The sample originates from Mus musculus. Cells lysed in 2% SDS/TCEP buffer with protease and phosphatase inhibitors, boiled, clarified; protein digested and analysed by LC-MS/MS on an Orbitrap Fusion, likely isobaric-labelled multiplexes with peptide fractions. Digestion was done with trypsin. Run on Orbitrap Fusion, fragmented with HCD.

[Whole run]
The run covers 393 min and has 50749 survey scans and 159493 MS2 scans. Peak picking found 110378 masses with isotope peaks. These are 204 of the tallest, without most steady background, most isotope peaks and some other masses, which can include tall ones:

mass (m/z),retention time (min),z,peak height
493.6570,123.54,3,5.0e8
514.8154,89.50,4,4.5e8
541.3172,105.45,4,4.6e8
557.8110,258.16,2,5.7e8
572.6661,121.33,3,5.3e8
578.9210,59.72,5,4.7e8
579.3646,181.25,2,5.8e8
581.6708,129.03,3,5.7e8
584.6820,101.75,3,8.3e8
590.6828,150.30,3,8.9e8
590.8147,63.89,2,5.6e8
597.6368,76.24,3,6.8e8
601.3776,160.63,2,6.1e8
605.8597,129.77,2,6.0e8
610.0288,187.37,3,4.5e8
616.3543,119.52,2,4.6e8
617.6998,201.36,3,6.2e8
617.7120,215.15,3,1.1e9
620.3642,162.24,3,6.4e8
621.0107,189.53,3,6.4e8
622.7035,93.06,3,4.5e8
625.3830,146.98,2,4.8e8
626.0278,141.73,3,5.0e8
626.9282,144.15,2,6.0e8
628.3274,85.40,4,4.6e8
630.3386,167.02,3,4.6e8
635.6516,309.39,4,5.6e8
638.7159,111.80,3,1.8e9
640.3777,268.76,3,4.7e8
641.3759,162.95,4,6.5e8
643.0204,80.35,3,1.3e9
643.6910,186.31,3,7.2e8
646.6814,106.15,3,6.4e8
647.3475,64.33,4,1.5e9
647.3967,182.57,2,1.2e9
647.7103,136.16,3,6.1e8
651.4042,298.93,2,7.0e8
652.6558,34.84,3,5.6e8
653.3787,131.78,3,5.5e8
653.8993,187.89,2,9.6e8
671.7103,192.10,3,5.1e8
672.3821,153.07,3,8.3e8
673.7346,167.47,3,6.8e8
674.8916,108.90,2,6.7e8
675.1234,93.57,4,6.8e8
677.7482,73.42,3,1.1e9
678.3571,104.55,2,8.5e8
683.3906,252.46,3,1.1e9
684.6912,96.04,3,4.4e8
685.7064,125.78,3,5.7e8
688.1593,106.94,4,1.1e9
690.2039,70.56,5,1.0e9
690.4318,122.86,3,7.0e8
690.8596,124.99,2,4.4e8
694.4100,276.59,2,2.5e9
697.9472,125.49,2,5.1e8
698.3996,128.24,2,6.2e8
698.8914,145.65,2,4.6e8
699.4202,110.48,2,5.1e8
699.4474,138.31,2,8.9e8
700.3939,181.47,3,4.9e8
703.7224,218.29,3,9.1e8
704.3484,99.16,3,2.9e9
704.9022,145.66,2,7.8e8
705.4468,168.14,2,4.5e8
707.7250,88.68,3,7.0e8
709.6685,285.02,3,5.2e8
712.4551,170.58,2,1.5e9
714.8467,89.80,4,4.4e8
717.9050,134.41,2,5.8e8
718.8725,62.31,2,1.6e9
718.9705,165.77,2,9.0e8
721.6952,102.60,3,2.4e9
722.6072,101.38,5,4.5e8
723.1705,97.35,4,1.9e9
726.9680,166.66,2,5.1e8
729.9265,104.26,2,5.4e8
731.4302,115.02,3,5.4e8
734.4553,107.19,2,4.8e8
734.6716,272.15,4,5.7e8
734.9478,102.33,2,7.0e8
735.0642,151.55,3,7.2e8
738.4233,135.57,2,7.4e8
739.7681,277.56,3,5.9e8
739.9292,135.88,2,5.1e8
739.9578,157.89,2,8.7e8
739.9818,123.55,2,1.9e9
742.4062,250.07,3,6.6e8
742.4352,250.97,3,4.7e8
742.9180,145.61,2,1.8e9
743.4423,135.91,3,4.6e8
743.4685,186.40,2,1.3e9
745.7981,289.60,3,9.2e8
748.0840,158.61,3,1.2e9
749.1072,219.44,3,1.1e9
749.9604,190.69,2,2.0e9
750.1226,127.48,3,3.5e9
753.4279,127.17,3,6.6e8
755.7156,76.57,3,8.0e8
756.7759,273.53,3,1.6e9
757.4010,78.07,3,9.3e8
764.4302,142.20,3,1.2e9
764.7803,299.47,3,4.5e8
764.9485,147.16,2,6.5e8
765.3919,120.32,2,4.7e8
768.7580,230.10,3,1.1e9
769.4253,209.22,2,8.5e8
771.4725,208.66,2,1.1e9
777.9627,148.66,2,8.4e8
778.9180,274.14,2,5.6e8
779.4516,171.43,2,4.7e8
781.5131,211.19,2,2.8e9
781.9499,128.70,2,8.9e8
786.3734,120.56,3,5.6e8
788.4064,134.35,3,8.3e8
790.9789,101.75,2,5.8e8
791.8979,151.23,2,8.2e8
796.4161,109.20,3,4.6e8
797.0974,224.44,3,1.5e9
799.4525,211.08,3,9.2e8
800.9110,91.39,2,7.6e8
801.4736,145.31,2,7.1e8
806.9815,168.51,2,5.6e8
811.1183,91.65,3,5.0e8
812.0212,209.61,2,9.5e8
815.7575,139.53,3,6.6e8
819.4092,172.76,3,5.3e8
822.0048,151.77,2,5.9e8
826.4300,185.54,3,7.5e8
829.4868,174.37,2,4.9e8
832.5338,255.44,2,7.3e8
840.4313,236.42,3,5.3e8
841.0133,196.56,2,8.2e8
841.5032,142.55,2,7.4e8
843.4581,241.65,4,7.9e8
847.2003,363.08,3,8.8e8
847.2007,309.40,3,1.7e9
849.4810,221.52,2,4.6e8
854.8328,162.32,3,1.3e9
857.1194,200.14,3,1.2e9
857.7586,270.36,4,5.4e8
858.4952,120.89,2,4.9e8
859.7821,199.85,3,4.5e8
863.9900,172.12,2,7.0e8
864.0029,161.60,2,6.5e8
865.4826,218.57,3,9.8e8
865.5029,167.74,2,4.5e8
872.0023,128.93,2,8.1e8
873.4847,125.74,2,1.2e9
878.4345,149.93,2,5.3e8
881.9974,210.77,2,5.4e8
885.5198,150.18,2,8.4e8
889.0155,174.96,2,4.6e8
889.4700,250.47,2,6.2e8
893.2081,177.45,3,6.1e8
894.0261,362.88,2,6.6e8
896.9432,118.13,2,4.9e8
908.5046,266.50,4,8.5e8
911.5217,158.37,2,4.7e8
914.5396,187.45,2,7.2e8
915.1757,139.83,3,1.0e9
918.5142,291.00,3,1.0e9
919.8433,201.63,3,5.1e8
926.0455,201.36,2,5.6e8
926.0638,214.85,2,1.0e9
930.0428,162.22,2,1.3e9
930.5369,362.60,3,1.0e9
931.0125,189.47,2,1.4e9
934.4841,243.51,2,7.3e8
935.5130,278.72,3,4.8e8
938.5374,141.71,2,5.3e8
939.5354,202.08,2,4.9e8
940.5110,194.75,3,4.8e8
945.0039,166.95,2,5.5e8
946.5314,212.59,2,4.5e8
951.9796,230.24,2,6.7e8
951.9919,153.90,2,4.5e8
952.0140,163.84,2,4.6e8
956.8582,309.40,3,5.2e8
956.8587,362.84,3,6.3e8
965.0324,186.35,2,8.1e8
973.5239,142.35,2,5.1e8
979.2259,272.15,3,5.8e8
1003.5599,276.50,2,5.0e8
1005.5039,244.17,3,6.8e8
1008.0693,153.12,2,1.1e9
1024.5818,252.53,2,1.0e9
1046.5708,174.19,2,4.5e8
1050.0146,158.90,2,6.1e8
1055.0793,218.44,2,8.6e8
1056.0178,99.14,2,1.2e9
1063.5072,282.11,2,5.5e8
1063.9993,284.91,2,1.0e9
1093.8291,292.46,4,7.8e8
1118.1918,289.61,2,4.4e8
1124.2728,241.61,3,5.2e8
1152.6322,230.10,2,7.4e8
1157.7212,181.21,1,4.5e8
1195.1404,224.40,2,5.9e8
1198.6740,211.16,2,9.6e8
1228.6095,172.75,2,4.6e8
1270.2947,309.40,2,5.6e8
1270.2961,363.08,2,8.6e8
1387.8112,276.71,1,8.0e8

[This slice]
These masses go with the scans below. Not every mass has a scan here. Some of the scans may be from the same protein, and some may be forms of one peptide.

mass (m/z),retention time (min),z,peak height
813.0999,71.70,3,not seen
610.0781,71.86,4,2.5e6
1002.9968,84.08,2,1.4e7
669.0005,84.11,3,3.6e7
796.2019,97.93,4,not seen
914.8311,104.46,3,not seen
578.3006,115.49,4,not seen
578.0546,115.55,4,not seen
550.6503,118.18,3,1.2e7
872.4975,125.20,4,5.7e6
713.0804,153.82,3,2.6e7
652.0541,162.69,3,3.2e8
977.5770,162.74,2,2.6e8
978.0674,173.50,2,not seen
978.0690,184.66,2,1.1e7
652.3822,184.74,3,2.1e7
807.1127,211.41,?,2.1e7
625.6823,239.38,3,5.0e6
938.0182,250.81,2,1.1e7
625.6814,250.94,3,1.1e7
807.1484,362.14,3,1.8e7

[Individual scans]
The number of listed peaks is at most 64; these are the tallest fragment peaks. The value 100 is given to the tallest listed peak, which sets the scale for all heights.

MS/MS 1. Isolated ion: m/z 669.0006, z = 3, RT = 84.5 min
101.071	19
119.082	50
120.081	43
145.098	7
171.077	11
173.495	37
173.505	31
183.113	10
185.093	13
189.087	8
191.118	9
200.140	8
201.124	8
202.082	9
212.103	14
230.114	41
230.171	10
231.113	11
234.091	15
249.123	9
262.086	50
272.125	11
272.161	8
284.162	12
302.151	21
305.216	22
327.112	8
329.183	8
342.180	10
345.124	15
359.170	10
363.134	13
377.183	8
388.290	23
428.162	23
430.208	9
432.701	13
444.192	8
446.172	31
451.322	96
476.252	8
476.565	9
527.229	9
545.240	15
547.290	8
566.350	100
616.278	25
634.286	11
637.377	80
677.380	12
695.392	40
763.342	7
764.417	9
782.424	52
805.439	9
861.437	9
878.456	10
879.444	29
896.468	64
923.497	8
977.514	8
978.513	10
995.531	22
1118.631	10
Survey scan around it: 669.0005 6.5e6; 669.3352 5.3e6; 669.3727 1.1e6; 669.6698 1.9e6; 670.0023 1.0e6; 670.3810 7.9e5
Ranked matches:
  TC[Carbamidomethyl]TTVAFTQVNSEDK[TMTpro] | 0.99
Source protein: Large ribosomal subunit protein eL8 (Rpl7a, P12970)
Fragment annotation: 101.071 [Imm-Q], 120.081 [Imm-F], 183.113 [internal-TV-H2O], 201.124 [internal-TV], 202.082 [internal-NS], 212.103 [internal-TQ-H2O], 230.114 [internal-TQ], 231.113 [internal-FT-H2O], 234.091 [a2], 249.123 [internal-FT], 262.086 [b2], 272.161 [internal-TVA], 305.216 [intact tag], 329.183 [internal-TQV], 342.180 [internal-QVN], 345.124 [b3-H2O], 359.170 [internal-FTQ-H2O], 363.134 [b3], 377.183 [internal-FTQ], 446.172 [b4-H2O], 451.322 [y1], 476.252 [internal-FTQV], 545.240 [b5-H2O], 566.350 [y2], 616.278 [b6-H2O], 634.286 [b6], 677.380 [y3-H2O], 695.392 [y3], 763.342 [b7-H2O], 764.417 [y4-H2O], 782.424 [y4], 878.456 [y5-H2O], 879.444 [y5-NH3], 896.468 [y5], 978.513 [y6-NH3], 995.531 [y6]

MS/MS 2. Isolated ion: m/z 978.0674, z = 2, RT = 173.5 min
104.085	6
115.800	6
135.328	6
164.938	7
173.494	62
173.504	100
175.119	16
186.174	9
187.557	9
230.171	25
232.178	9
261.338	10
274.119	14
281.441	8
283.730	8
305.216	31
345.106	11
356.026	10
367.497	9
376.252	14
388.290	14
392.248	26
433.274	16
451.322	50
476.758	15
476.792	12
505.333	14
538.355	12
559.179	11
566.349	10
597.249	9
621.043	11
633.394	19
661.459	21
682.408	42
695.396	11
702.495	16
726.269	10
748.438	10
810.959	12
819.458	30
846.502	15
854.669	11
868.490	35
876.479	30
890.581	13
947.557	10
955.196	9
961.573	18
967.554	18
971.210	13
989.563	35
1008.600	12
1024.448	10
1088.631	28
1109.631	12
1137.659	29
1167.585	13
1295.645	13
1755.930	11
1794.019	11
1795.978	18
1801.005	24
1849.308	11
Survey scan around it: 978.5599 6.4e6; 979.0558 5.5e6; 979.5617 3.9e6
Ranked matches:
  [TMTpro]-AGVNTVTTLVEN[Deamidated]K[TMTpro] | 0.80
Source protein: Large ribosomal subunit protein eL8 (Rpl7a, P12970), if the peptide is right
Fragment annotation: 305.216 [intact tag], 376.252 [b1], 433.274 [b2], 451.322 [y1], 566.349 [y2], 695.396 [y3], 846.502 [b6], 947.557 [b7], 1008.600 [y6], 1109.631 [y7]

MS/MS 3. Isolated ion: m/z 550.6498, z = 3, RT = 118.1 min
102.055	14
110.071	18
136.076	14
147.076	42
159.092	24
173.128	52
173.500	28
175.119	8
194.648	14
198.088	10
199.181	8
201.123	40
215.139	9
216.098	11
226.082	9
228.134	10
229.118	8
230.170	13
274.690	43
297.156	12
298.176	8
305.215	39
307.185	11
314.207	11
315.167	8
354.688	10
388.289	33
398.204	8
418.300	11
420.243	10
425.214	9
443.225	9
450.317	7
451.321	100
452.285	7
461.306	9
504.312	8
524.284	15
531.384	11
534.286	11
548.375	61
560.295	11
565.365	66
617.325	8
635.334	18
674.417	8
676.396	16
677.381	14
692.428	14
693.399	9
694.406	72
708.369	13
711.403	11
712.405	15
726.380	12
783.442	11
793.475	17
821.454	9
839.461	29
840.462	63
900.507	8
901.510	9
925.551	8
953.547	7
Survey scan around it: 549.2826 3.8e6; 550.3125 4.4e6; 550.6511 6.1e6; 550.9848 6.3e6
Ranked matches:
  AGVNTVTTLVENK[TMTpro] | 0.99
Source protein: Large ribosomal subunit protein eL8 (Rpl7a, P12970)
Fragment annotation: 102.055 [Imm-E], 228.134 [b3], 297.156 [internal-VNT-H2O], 305.215 [intact tag], 314.207 [internal-TLV], 315.167 [internal-VNT], 425.214 [b5-H2O], 443.225 [b5], 451.321 [y1], 504.312 [y6^2+], 524.284 [b6-H2O], 565.365 [y2], 676.396 [y3-H2O], 677.381 [y3-NH3], 694.406 [y3], 726.380 [b8-H2O], 793.475 [y4], 839.461 [b9-H2O]

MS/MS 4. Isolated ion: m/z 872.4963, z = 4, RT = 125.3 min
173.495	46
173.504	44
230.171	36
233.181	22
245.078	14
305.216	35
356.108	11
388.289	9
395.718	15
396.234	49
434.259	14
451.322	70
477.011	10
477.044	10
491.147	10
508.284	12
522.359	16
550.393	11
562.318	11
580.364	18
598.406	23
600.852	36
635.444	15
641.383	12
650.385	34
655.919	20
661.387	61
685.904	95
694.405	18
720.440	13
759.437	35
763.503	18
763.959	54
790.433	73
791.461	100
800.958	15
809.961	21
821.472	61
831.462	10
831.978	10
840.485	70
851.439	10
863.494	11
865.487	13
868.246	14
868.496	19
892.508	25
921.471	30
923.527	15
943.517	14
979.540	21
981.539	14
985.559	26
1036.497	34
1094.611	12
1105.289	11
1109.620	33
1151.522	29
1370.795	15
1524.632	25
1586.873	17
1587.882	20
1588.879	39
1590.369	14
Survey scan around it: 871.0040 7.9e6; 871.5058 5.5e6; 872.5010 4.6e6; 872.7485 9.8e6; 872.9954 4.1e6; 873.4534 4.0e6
Ranked matches:
  [TMTpro]-K[TMTpro]TC[Carbamidomethyl]TTVAFTQVN[Deamidated]SEDK[TMTpro]GALAK[TMTpro] | 0.98
Source protein: Large ribosomal subunit protein eL8 (Rpl7a, P12970)
Fragment annotation: 305.216 [intact tag], 451.322 [y1], 522.359 [y2], 598.406 [y6^2+], 600.852 [b5^2+], 635.444 [y3], 641.383 [b6-H2O^2+], 650.385 [b6^2+], 655.919 [y7^2+], 685.904 [b7^2+], 720.440 [y8^2+], 759.437 [b8^2+], 763.503 [y5], 763.959 [y9^2+], 800.958 [b9-H2O^2+], 809.961 [b9^2+], 821.472 [y10^2+], 868.246 [precursor-NH3^4+], 868.496 [precursor-NH3^4+ iso1], 923.527 [b11^2+], 985.559 [y13^2+], 1094.611 [y15^2+], 1370.795 [b7]

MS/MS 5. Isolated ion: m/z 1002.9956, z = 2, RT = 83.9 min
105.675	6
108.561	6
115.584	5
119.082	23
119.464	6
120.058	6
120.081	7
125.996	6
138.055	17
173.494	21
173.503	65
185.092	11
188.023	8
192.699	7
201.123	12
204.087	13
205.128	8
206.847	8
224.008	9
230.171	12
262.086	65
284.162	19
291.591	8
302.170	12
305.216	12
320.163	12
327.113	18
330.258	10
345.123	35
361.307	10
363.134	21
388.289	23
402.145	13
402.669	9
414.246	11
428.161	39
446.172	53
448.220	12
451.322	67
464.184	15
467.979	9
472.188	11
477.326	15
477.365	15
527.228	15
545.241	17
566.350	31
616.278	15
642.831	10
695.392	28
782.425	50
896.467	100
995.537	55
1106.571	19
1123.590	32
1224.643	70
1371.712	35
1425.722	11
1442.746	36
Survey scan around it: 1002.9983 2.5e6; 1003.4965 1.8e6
Same neutral mass as scan 1, at another charge. Shared peaks include that scan's b2, b3, y1, y2, y3, y4, y5 and y6.
Ranked matches:
  TC[Carbamidomethyl]TTVAFTQVNSEDK[TMTpro] | 0.99
Source protein: Large ribosomal subunit protein eL8 (Rpl7a, P12970)
Fragment annotation: 120.081 [Imm-F], 201.123 [internal-TV], 262.086 [b2], 284.162 [internal-TTV-H2O], 302.170 [internal-TTV], 305.216 [intact tag], 320.163 [internal-AFT], 345.123 [b3-H2O], 363.134 [b3], 446.172 [b4-H2O], 448.220 [internal-AFTQ], 451.322 [y1], 464.184 [b4], 545.241 [b5-H2O], 566.350 [y2], 616.278 [b6-H2O], 695.392 [y3], 782.425 [y4], 896.467 [y5], 995.537 [y6], 1106.571 [y7-NH3], 1123.590 [y7], 1224.643 [y8], 1371.712 [y9], 1425.722 [y10-NH3], 1442.746 [y10]

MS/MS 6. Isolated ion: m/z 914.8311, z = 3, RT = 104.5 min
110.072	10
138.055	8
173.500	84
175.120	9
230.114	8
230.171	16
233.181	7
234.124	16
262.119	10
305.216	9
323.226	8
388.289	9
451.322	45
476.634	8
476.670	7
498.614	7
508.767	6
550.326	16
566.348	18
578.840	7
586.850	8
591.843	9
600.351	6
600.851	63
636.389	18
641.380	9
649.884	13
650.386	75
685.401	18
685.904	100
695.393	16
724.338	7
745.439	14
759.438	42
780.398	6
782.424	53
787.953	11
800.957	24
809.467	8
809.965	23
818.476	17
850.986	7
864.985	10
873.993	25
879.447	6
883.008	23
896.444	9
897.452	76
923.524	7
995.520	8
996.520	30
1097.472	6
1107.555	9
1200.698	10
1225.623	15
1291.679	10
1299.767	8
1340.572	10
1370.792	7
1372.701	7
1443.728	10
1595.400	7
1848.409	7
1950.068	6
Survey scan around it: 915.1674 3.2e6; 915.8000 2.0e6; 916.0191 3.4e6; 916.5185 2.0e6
Against scan 4, this peptide measures about 744.48 Da lighter. Recurring here: scan 4's b5^2+, b6^2+, b7, b7^2+, b8^2+, b9^2+, b11^2+ and y1.
Ranked matches:
  [TMTpro]-K[TMTpro]TC[Carbamidomethyl]TTVAFTQVN[Deamidated]SEDK[TMTpro] | 0.99
Source protein: Large ribosomal subunit protein eL8 (Rpl7a, P12970)
Fragment annotation: 230.114 [internal-TQ], 305.216 [intact tag], 451.322 [y1], 550.326 [b4^2+], 566.348 [y2], 591.843 [b5-H2O^2+], 600.851 [b5^2+], 641.380 [b6-H2O^2+], 650.386 [b6^2+], 685.904 [b7^2+], 695.393 [y3], 759.438 [b8^2+], 782.424 [y4], 800.957 [b9-H2O^2+], 809.965 [b9^2+], 864.985 [b10-H2O^2+], 873.993 [b10^2+], 879.447 [y5-H2O], 897.452 [y5], 923.524 [b11^2+], 996.520 [y6], 1107.555 [y7-NH3], 1200.698 [b5], 1225.623 [y8], 1299.767 [b6], 1370.792 [b7], 1372.701 [y9], 1443.728 [y10]

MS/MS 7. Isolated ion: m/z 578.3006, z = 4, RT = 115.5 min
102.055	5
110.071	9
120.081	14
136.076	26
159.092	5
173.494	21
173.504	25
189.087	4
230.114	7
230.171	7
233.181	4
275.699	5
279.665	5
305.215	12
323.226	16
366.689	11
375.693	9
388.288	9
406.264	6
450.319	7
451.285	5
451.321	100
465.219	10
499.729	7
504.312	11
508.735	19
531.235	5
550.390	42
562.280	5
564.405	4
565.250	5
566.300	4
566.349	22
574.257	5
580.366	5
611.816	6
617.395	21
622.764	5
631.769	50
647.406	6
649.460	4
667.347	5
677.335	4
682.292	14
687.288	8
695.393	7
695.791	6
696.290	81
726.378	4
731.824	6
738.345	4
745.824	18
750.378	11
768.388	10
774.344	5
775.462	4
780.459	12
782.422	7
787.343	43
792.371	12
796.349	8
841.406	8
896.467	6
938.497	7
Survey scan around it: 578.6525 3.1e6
Against scan 1, this peptide measures about 305.19 Da heavier. Shared peaks include that scan's y1, y2, y3, y4 and y5.
Ranked matches:
  [TMTpro]-TC[Carbamidomethyl]TTVAFTQ[Deamidated]VNSEDK[TMTpro] | 0.55
  [TMTpro]-TC[Carbamidomethyl]TTVAFTQVNSEDK[TMTpro] via the M+1 peak | 0.25
  [TMTpro]-TC[Carbamidomethyl]TTVAFTQVN[Deamidated]SEDK[TMTpro] | 0.10
The 1 Da shift has two readings: isotope or deamidation.
Source protein: Large ribosomal subunit protein eL8 (Rpl7a, P12970)
Fragment annotation (first sequence): 102.055 [Imm-E], 120.081 [Imm-F], 305.215 [intact tag], 406.264 [b1], 451.321 [y1], 566.300 [b2], 566.349 [y2], 667.347 [b3], 695.393 [y3], 750.378 [b4-H2O], 768.388 [b4], 782.422 [y4], 896.467 [y5], 938.497 [b6]

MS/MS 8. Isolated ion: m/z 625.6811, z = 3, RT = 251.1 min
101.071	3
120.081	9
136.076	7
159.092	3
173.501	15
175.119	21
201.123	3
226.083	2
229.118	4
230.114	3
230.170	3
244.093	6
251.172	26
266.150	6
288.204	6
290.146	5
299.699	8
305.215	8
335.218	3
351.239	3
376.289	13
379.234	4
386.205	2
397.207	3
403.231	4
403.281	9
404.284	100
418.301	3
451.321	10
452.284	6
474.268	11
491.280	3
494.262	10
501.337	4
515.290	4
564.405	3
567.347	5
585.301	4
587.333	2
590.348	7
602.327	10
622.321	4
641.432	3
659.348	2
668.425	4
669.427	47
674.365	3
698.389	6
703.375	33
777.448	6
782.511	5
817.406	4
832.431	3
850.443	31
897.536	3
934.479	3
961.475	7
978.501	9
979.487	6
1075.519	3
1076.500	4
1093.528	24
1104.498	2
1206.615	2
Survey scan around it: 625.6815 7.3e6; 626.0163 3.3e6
Ranked matches:
  [TMTpro]-VPPAIN[Deamidated]QFTQALDR | 0.95
Source protein: Large ribosomal subunit protein eL8 (Rpl7a, P12970)
Fragment annotation: 101.071 [Imm-Q], 120.081 [Imm-F], 175.119 [y1], 201.123 [internal-IN[Deamidated]-CO], 229.118 [internal-IN[Deamidated]], 230.114 [internal-TQ], 244.093 [internal-N[Deamidated]Q], 266.150 [internal-PPA], 290.146 [y2], 305.215 [intact tag], 376.289 [a1], 379.234 [internal-PPAI], 386.205 [y3-NH3], 397.207 [internal-PAIN[Deamidated]], 403.231 [y3], 404.284 [b1], 474.268 [y4], 494.262 [internal-PPAIN[Deamidated]], 501.337 [b2], 585.301 [y5-NH3], 602.327 [y5], 622.321 [internal-PPAIN[Deamidated]Q], 641.432 [a4], 669.427 [b4], 703.375 [y6], 782.511 [b5], 832.431 [y7-H2O], 850.443 [y7], 897.536 [b6], 961.475 [y8-NH3], 978.501 [y8], 1075.519 [y9-H2O], 1076.500 [y9-NH3], 1093.528 [y9], 1206.615 [y10]

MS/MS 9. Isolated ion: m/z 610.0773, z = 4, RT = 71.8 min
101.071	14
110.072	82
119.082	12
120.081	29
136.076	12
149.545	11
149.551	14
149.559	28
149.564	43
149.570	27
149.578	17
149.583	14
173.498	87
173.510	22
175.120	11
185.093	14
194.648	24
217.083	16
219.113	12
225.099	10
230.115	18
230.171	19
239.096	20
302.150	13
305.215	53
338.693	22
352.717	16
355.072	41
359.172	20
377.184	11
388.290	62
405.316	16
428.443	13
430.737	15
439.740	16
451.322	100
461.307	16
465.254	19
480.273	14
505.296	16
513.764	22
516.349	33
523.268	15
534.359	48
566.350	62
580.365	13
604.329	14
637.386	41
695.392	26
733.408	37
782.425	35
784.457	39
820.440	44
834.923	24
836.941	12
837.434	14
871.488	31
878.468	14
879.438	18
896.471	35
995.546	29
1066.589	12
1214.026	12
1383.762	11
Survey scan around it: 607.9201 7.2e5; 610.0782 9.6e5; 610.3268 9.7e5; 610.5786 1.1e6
Relative to scan 6, this peptide measures about 305.19 Da lighter. Recurring here: that scan's y1, y2, y3 and y4.
Ranked matches:
  K[TMTpro]TC[Carbamidomethyl]TTVAFTQVNSEDK[TMTpro] | 0.75
  [TMTpro]-KTC[Carbamidomethyl]TTVAFTQVNSEDK[TMTpro] | 0.20
Positional isomers that this scan does not fully resolve.
Source protein: Large ribosomal subunit protein eL8 (Rpl7a, P12970)
Fragment annotation (first sequence): 101.071 [Imm-Q], 120.081 [Imm-F], 305.215 [intact tag], 338.693 [b3-H2O^2+], 359.172 [internal-FTQ-H2O], 377.184 [internal-FTQ], 405.316 [a1], 439.740 [b5-H2O^2+], 451.322 [y1], 516.349 [b2-H2O], 534.359 [b2], 566.350 [y2], 695.392 [y3], 782.425 [y4], 878.468 [b5-H2O], 879.438 [y5-NH3], 1066.589 [b7]

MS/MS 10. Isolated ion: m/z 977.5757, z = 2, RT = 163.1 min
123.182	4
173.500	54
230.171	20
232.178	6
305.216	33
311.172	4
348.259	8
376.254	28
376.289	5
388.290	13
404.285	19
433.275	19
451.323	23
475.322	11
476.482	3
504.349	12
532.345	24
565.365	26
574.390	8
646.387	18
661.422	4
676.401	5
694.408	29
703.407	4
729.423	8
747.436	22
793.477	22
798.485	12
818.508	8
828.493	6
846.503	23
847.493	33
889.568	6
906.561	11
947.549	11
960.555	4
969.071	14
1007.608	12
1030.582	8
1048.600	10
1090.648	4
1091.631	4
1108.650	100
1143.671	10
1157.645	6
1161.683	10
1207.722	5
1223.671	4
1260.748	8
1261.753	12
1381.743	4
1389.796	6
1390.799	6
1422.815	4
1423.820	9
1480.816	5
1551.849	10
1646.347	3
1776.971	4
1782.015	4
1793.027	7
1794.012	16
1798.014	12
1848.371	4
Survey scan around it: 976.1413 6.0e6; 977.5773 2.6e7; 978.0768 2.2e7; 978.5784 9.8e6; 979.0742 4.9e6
Compared with scan 3, the neutral mass is about 304.21 Da heavier. Recurring here: scan 3's y1, y2, y3 and y4. Moved by the same mass: scan 3's b3 to 532.345, b5 to 747.436.
Ranked matches:
  [TMTpro]-AGVNTVTTLVENK[TMTpro] | 0.99
Source protein: Large ribosomal subunit protein eL8 (Rpl7a, P12970)
Fragment annotation: 305.216 [intact tag], 348.259 [a1], 376.254 [b1], 433.275 [b2], 451.323 [y1], 504.349 [a3], 532.345 [b3], 565.365 [y2], 646.387 [b4], 676.401 [y3-H2O], 694.408 [y3], 729.423 [b5-H2O], 747.436 [b5], 793.477 [y4], 818.508 [a6], 828.493 [b6-H2O], 846.503 [b6], 906.561 [y5], 947.549 [b7], 969.071 [precursor-NH3^2+], 1007.608 [y6], 1030.582 [b8-H2O], 1048.600 [b8], 1090.648 [y7-H2O], 1091.631 [y7-NH3], 1108.650 [y7], 1143.671 [b9-H2O], 1161.683 [b9], 1207.722 [y8], 1260.748 [b10], 1261.753 [b10 iso1], 1389.796 [b11], 1390.799 [b11 iso1], 1422.815 [y10]
Further peaks fit a co-eluting peptide: [TMTpro]-VAVSADPNVPNVIVTR/2 at m/z 978.07, with 475.322 [b2], 574.390 [b3], 661.422 [b4], 798.485 [y7], 847.493 [b6], 1157.645 [b9], 1223.671 [y11], 1381.743 [y13], 1480.816 [y14], 1551.849 [y15]

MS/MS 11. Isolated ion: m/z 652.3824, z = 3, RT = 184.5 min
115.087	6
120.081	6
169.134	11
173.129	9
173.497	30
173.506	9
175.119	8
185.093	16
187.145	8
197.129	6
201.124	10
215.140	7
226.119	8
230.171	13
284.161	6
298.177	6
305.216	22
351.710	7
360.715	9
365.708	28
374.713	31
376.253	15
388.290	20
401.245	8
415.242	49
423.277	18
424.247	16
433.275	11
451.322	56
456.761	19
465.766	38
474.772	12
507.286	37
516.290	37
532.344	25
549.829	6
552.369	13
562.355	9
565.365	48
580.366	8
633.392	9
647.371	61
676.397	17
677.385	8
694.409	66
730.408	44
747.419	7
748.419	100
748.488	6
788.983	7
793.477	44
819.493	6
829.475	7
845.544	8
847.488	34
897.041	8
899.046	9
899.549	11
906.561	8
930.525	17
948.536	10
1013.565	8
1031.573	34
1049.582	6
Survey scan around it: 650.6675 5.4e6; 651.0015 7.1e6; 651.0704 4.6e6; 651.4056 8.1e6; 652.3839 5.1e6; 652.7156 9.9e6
Compared with scan 10, this peptide measures about 0.99 Da heavier. The peaks in common include that scan's b1, b2, b3, y1, y2, y3, y4 and y5. Shifted by that mass: that scan's b4 to 647.371, b5 to 748.419, b6 to 847.488, b7 to 948.536, b8 to 1049.582.
Ranked matches:
  [TMTpro]-AGVN[Deamidated]TVTTLVENK[TMTpro] | 0.99
Source protein: Large ribosomal subunit protein eL8 (Rpl7a, P12970)
Fragment annotation: 173.129 [internal-TV-CO], 187.145 [internal-TL-CO], 197.129 [internal-TL-H2O], 201.124 [internal-TV], 215.140 [internal-TL], 305.216 [intact tag], 376.253 [b1], 433.275 [b2], 451.322 [y1], 532.344 [b3], 565.365 [y2], 647.371 [b4], 676.397 [y3-H2O], 677.385 [y3-NH3], 694.409 [y3], 730.408 [b5-H2O], 748.419 [b5], 793.477 [y4], 819.493 [a6], 829.475 [b6-H2O], 847.488 [b6], 906.561 [y5], 930.525 [b7-H2O], 948.536 [b7], 1031.573 [b8-H2O], 1049.582 [b8]

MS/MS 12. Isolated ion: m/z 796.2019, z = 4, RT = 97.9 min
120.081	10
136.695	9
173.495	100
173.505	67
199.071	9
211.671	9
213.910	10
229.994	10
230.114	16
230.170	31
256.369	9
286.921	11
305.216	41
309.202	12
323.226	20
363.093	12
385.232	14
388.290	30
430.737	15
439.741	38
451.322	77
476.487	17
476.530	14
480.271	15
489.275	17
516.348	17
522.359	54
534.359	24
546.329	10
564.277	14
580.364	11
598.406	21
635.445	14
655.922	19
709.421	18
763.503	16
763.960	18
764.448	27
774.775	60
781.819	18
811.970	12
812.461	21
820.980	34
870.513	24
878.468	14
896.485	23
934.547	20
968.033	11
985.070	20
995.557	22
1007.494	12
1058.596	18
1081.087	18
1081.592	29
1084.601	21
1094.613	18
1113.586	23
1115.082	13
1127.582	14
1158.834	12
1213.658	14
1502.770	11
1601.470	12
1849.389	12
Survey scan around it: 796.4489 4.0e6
Against scan 4, the neutral mass is about 305.18 Da lighter. Shared peaks include that scan's y1, y2, y3, y5, y6^2+, y7^2+ and y9^2+.
Ranked matches:
  K[TMTpro]TC[Carbamidomethyl]TTVAFTQVNSEDK[TMTpro]GALAK[TMTpro] | 0.99
Source protein: Large ribosomal subunit protein eL8 (Rpl7a, P12970)
Fragment annotation: 120.081 [Imm-F], 305.216 [intact tag], 439.741 [b5-H2O^2+], 451.322 [y1], 489.275 [b6-H2O^2+], 516.348 [b2-H2O], 522.359 [y2], 534.359 [b2], 598.406 [y6^2+], 635.445 [y3], 655.922 [y7^2+], 763.503 [y5], 763.960 [y9^2+], 811.970 [y10-H2O^2+], 812.461 [y10-NH3^2+], 820.980 [y10^2+], 870.513 [y11^2+], 878.468 [b5-H2O], 896.485 [b5], 934.547 [y12^2+], 985.070 [y13^2+], 995.557 [b6], 1058.596 [y14^2+], 1213.658 [b8]

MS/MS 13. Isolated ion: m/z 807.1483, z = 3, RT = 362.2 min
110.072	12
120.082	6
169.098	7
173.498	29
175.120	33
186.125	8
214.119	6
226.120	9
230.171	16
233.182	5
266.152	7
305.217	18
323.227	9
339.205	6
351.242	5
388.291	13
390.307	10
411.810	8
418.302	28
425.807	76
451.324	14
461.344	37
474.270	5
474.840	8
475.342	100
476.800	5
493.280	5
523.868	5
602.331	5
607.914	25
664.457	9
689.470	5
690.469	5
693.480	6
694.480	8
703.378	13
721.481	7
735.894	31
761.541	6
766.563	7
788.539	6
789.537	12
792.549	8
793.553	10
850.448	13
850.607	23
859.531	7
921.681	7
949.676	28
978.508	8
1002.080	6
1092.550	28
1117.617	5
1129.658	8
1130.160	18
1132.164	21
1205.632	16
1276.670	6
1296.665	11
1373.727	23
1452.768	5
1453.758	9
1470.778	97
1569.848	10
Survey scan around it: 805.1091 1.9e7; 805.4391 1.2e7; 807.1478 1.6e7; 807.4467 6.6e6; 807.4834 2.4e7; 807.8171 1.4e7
Compared with scan 8, the neutral mass is about 544.40 Da heavier. Shared peaks include scan 8's y1, y4, y5, y6, y7 and y8.
Ranked matches:
  [TMTpro]-LK[TMTpro]VPPAINQFTQALDR | 0.99
Source protein: Large ribosomal subunit protein eL8 (Rpl7a, P12970)
Fragment annotation: 120.082 [Imm-F], 169.098 [internal-PA], 175.120 [y1], 266.152 [internal-PPA], 305.217 [intact tag], 390.307 [a1], 418.302 [b1], 425.807 [b2^2+], 474.270 [y4], 475.342 [b3^2+], 493.280 [internal-PPAIN], 523.868 [b4^2+], 602.331 [y5], 607.914 [b6^2+], 664.457 [b7^2+], 703.378 [y6], 721.481 [b8^2+], 735.894 [y13^2+], 850.448 [y7], 850.607 [b2], 921.681 [a3], 949.676 [b3], 978.508 [y8], 1092.550 [y9], 1205.632 [y10], 1276.670 [y11], 1373.727 [y12], 1452.768 [y13-H2O], 1453.758 [y13-NH3], 1470.778 [y13], 1569.848 [y14]

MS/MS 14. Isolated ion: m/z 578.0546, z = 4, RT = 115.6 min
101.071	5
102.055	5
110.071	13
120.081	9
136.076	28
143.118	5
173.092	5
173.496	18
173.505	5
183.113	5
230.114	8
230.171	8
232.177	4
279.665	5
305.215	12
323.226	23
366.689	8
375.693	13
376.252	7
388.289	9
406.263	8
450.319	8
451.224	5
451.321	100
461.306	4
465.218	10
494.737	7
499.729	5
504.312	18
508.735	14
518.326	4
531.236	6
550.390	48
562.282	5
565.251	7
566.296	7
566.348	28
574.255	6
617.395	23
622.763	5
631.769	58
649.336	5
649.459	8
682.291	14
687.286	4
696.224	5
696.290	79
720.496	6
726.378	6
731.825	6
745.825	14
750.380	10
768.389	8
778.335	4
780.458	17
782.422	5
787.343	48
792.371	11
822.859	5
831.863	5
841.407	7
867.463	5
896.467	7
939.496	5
Against scan 1, the neutral mass is about 304.21 Da heavier. Recurring here: scan 1's y1, y2, y4 and y5. Shifted by that mass: scan 1's b2 to 566.296.
Ranked matches:
  [TMTpro]-TC[Carbamidomethyl]TTVAFTQVNSEDK[TMTpro] | 0.99
Source protein: Large ribosomal subunit protein eL8 (Rpl7a, P12970)
Fragment annotation: 101.071 [Imm-Q], 102.055 [Imm-E], 120.081 [Imm-F], 305.215 [intact tag], 406.263 [b1], 451.321 [y1], 566.296 [b2], 566.348 [y2], 649.336 [b3-H2O], 750.380 [b4-H2O], 768.389 [b4], 782.422 [y4], 867.463 [b5], 896.467 [y5]

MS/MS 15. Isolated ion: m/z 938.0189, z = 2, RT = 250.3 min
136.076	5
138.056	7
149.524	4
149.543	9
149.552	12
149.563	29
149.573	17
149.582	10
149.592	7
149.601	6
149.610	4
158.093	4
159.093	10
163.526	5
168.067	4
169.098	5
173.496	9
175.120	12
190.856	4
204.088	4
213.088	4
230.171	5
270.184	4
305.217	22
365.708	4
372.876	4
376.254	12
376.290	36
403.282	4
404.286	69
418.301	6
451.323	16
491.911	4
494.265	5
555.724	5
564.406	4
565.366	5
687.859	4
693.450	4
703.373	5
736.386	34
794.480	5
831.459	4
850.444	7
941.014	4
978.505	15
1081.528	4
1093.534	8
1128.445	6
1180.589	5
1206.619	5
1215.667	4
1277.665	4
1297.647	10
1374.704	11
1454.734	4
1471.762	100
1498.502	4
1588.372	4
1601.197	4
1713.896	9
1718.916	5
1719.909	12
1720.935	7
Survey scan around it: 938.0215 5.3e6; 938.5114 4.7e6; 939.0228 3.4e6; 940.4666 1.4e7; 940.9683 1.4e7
The same neutral mass as scan 8, at another charge. The peaks in common include scan 8's b1, y1, y6, y7, y8, y9 and y10.
Ranked matches:
  [TMTpro]-VPPAIN[Deamidated]QFTQALDR | 0.98
Source protein: Large ribosomal subunit protein eL8 (Rpl7a, P12970)
Fragment annotation: 158.093 [y1-NH3], 169.098 [internal-PA], 175.120 [y1], 305.217 [intact tag], 376.290 [a1], 404.286 [b1], 494.265 [internal-PPAIN[Deamidated]], 687.859 [y12^2+], 703.373 [y6], 736.386 [y13^2+], 850.444 [y7], 978.505 [y8], 1093.534 [y9], 1206.619 [y10], 1277.665 [y11], 1374.704 [y12], 1454.734 [y13-NH3], 1471.762 [y13]

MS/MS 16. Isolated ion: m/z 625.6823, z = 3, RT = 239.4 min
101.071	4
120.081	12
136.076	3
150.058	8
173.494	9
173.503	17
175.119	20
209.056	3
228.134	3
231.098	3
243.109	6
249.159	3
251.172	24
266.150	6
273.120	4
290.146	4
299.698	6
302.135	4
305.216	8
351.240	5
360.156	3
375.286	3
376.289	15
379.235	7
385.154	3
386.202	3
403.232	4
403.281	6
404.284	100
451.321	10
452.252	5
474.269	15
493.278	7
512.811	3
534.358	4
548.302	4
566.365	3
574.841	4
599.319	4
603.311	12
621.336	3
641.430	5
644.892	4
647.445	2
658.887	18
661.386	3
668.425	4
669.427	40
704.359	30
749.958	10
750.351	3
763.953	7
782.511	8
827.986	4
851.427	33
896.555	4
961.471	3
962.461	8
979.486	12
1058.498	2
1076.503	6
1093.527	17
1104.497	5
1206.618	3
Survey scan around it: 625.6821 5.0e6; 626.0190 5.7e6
The same neutral mass as scan 15, at another charge, but 11 min earlier. A modification may sit on another residue here, which would move the fragments between the two sites. The peaks in common include scan 15's b1, y1, y9 and y10.
Ranked matches:
  [TMTpro]-VPPAINQFTQ[Deamidated]ALDR | 0.99
Source protein: Large ribosomal subunit protein eL8 (Rpl7a, P12970)
Fragment annotation: 101.071 [Imm-Q], 120.081 [Imm-F], 175.119 [y1], 228.134 [internal-IN], 231.098 [internal-TQ[Deamidated]], 243.109 [internal-NQ], 266.150 [internal-PPA], 273.120 [y2-NH3], 290.146 [y2], 302.135 [internal-TQ[Deamidated]A], 305.216 [intact tag], 376.289 [a1], 379.235 [internal-PPAI], 386.202 [y3-NH3], 403.232 [y3], 404.284 [b1], 474.269 [y4], 493.278 [internal-PPAIN], 603.311 [y5], 621.336 [internal-PPAINQ], 641.430 [a4], 669.427 [b4], 704.359 [y6], 782.511 [b5], 851.427 [y7], 896.555 [b6], 961.471 [y8-H2O], 962.461 [y8-NH3], 979.486 [y8], 1076.503 [y9-NH3], 1093.527 [y9], 1206.618 [y10]

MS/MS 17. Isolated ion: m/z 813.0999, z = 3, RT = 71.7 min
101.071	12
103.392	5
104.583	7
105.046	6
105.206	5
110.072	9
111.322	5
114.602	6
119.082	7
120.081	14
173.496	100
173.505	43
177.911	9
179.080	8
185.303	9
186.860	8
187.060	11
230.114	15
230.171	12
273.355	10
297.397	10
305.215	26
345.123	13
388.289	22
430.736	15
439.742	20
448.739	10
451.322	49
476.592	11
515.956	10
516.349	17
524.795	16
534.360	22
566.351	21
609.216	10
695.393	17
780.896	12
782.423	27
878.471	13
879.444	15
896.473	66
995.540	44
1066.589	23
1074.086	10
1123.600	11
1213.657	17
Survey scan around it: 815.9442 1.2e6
Against scan 14, the neutral mass is about 128.09 Da heavier. Recurring here: that scan's y1, y2 and y4. Shifted by that mass: scan 14's b1 to 534.360 (b2 here), b4 to 896.473 (b5 here), b5 to 995.540 (b6 here).
Ranked matches:
  K[TMTpro]TC[Carbamidomethyl]TTVAFTQVNSEDK[TMTpro] | 0.90
  [TMTpro]-KTC[Carbamidomethyl]TTVAFTQVNSEDK[TMTpro] | 0.05
Positional isomers that this scan does not fully resolve.
Source protein: Large ribosomal subunit protein eL8 (Rpl7a, P12970)
Fragment annotation (first sequence): 101.071 [Imm-Q], 120.081 [Imm-F], 230.114 [internal-TQ], 305.215 [intact tag], 439.742 [b5-H2O^2+], 448.739 [b5^2+], 451.322 [y1], 516.349 [b2-H2O], 524.795 [b7-H2O^2+], 534.360 [b2], 566.351 [y2], 695.393 [y3], 782.423 [y4], 878.471 [b5-H2O], 879.444 [b5-NH3], 896.473 [b5], 995.540 [b6], 1066.589 [b7], 1123.600 [y7], 1213.657 [b8]

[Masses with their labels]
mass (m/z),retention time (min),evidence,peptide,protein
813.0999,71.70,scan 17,K[TMTpro]TC[Carbamidomethyl]TTVAFTQVNSEDK[TMTpro] (site uncertain),Rpl7a
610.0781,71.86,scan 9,K[TMTpro]TC[Carbamidomethyl]TTVAFTQVNSEDK[TMTpro] (site uncertain),Rpl7a
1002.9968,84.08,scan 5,TC[Carbamidomethyl]TTVAFTQVNSEDK[TMTpro],Rpl7a
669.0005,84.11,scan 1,TC[Carbamidomethyl]TTVAFTQVNSEDK[TMTpro],Rpl7a
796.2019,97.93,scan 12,K[TMTpro]TC[Carbamidomethyl]TTVAFTQVNSEDK[TMTpro]GALAK[TMTpro],Rpl7a
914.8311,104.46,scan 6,[TMTpro]-K[TMTpro]TC[Carbamidomethyl]TTVAFTQVN[Deamidated]SEDK[TMTpro],Rpl7a
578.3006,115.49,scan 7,[TMTpro]-TC[Carbamidomethyl]TTVAFTQ[Deamidated]VNSEDK[TMTpro] (uncertain),Rpl7a
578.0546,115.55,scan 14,[TMTpro]-TC[Carbamidomethyl]TTVAFTQVNSEDK[TMTpro],Rpl7a
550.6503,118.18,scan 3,AGVNTVTTLVENK[TMTpro],Rpl7a
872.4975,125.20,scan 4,[TMTpro]-K[TMTpro]TC[Carbamidomethyl]TTVAFTQVN[Deamidated]SEDK[TMTpro]GALAK[TMTpro],Rpl7a
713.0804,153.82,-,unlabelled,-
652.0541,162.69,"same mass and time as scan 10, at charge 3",[TMTpro]-AGVNTVTTLVENK[TMTpro],Rpl7a
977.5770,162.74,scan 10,[TMTpro]-AGVNTVTTLVENK[TMTpro],Rpl7a
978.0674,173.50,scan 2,[TMTpro]-AGVNTVTTLVEN[Deamidated]K[TMTpro] (uncertain),"Rpl7a, if the peptide is right"
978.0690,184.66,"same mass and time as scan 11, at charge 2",[TMTpro]-AGVN[Deamidated]TVTTLVENK[TMTpro],Rpl7a
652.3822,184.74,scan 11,[TMTpro]-AGVN[Deamidated]TVTTLVENK[TMTpro],Rpl7a
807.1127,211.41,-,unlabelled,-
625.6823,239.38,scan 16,[TMTpro]-VPPAINQFTQ[Deamidated]ALDR,Rpl7a
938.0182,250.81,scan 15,[TMTpro]-VPPAIN[Deamidated]QFTQALDR,Rpl7a
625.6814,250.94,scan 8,[TMTpro]-VPPAIN[Deamidated]QFTQALDR,Rpl7a
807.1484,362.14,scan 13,[TMTpro]-LK[TMTpro]VPPAINQFTQALDR,Rpl7a

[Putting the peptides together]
- Scans 1, 3, 4, 5, 6, 7, 8, 9, 10, 11, 12, 13, 14, 15, 16 and 17: 6 peptides of Large ribosomal subunit protein eL8 (Rpl7a, P12970). These scans cover residues 74-89, 138-150 and 197-217 of its 266 residues. Scan 2 may belong here too.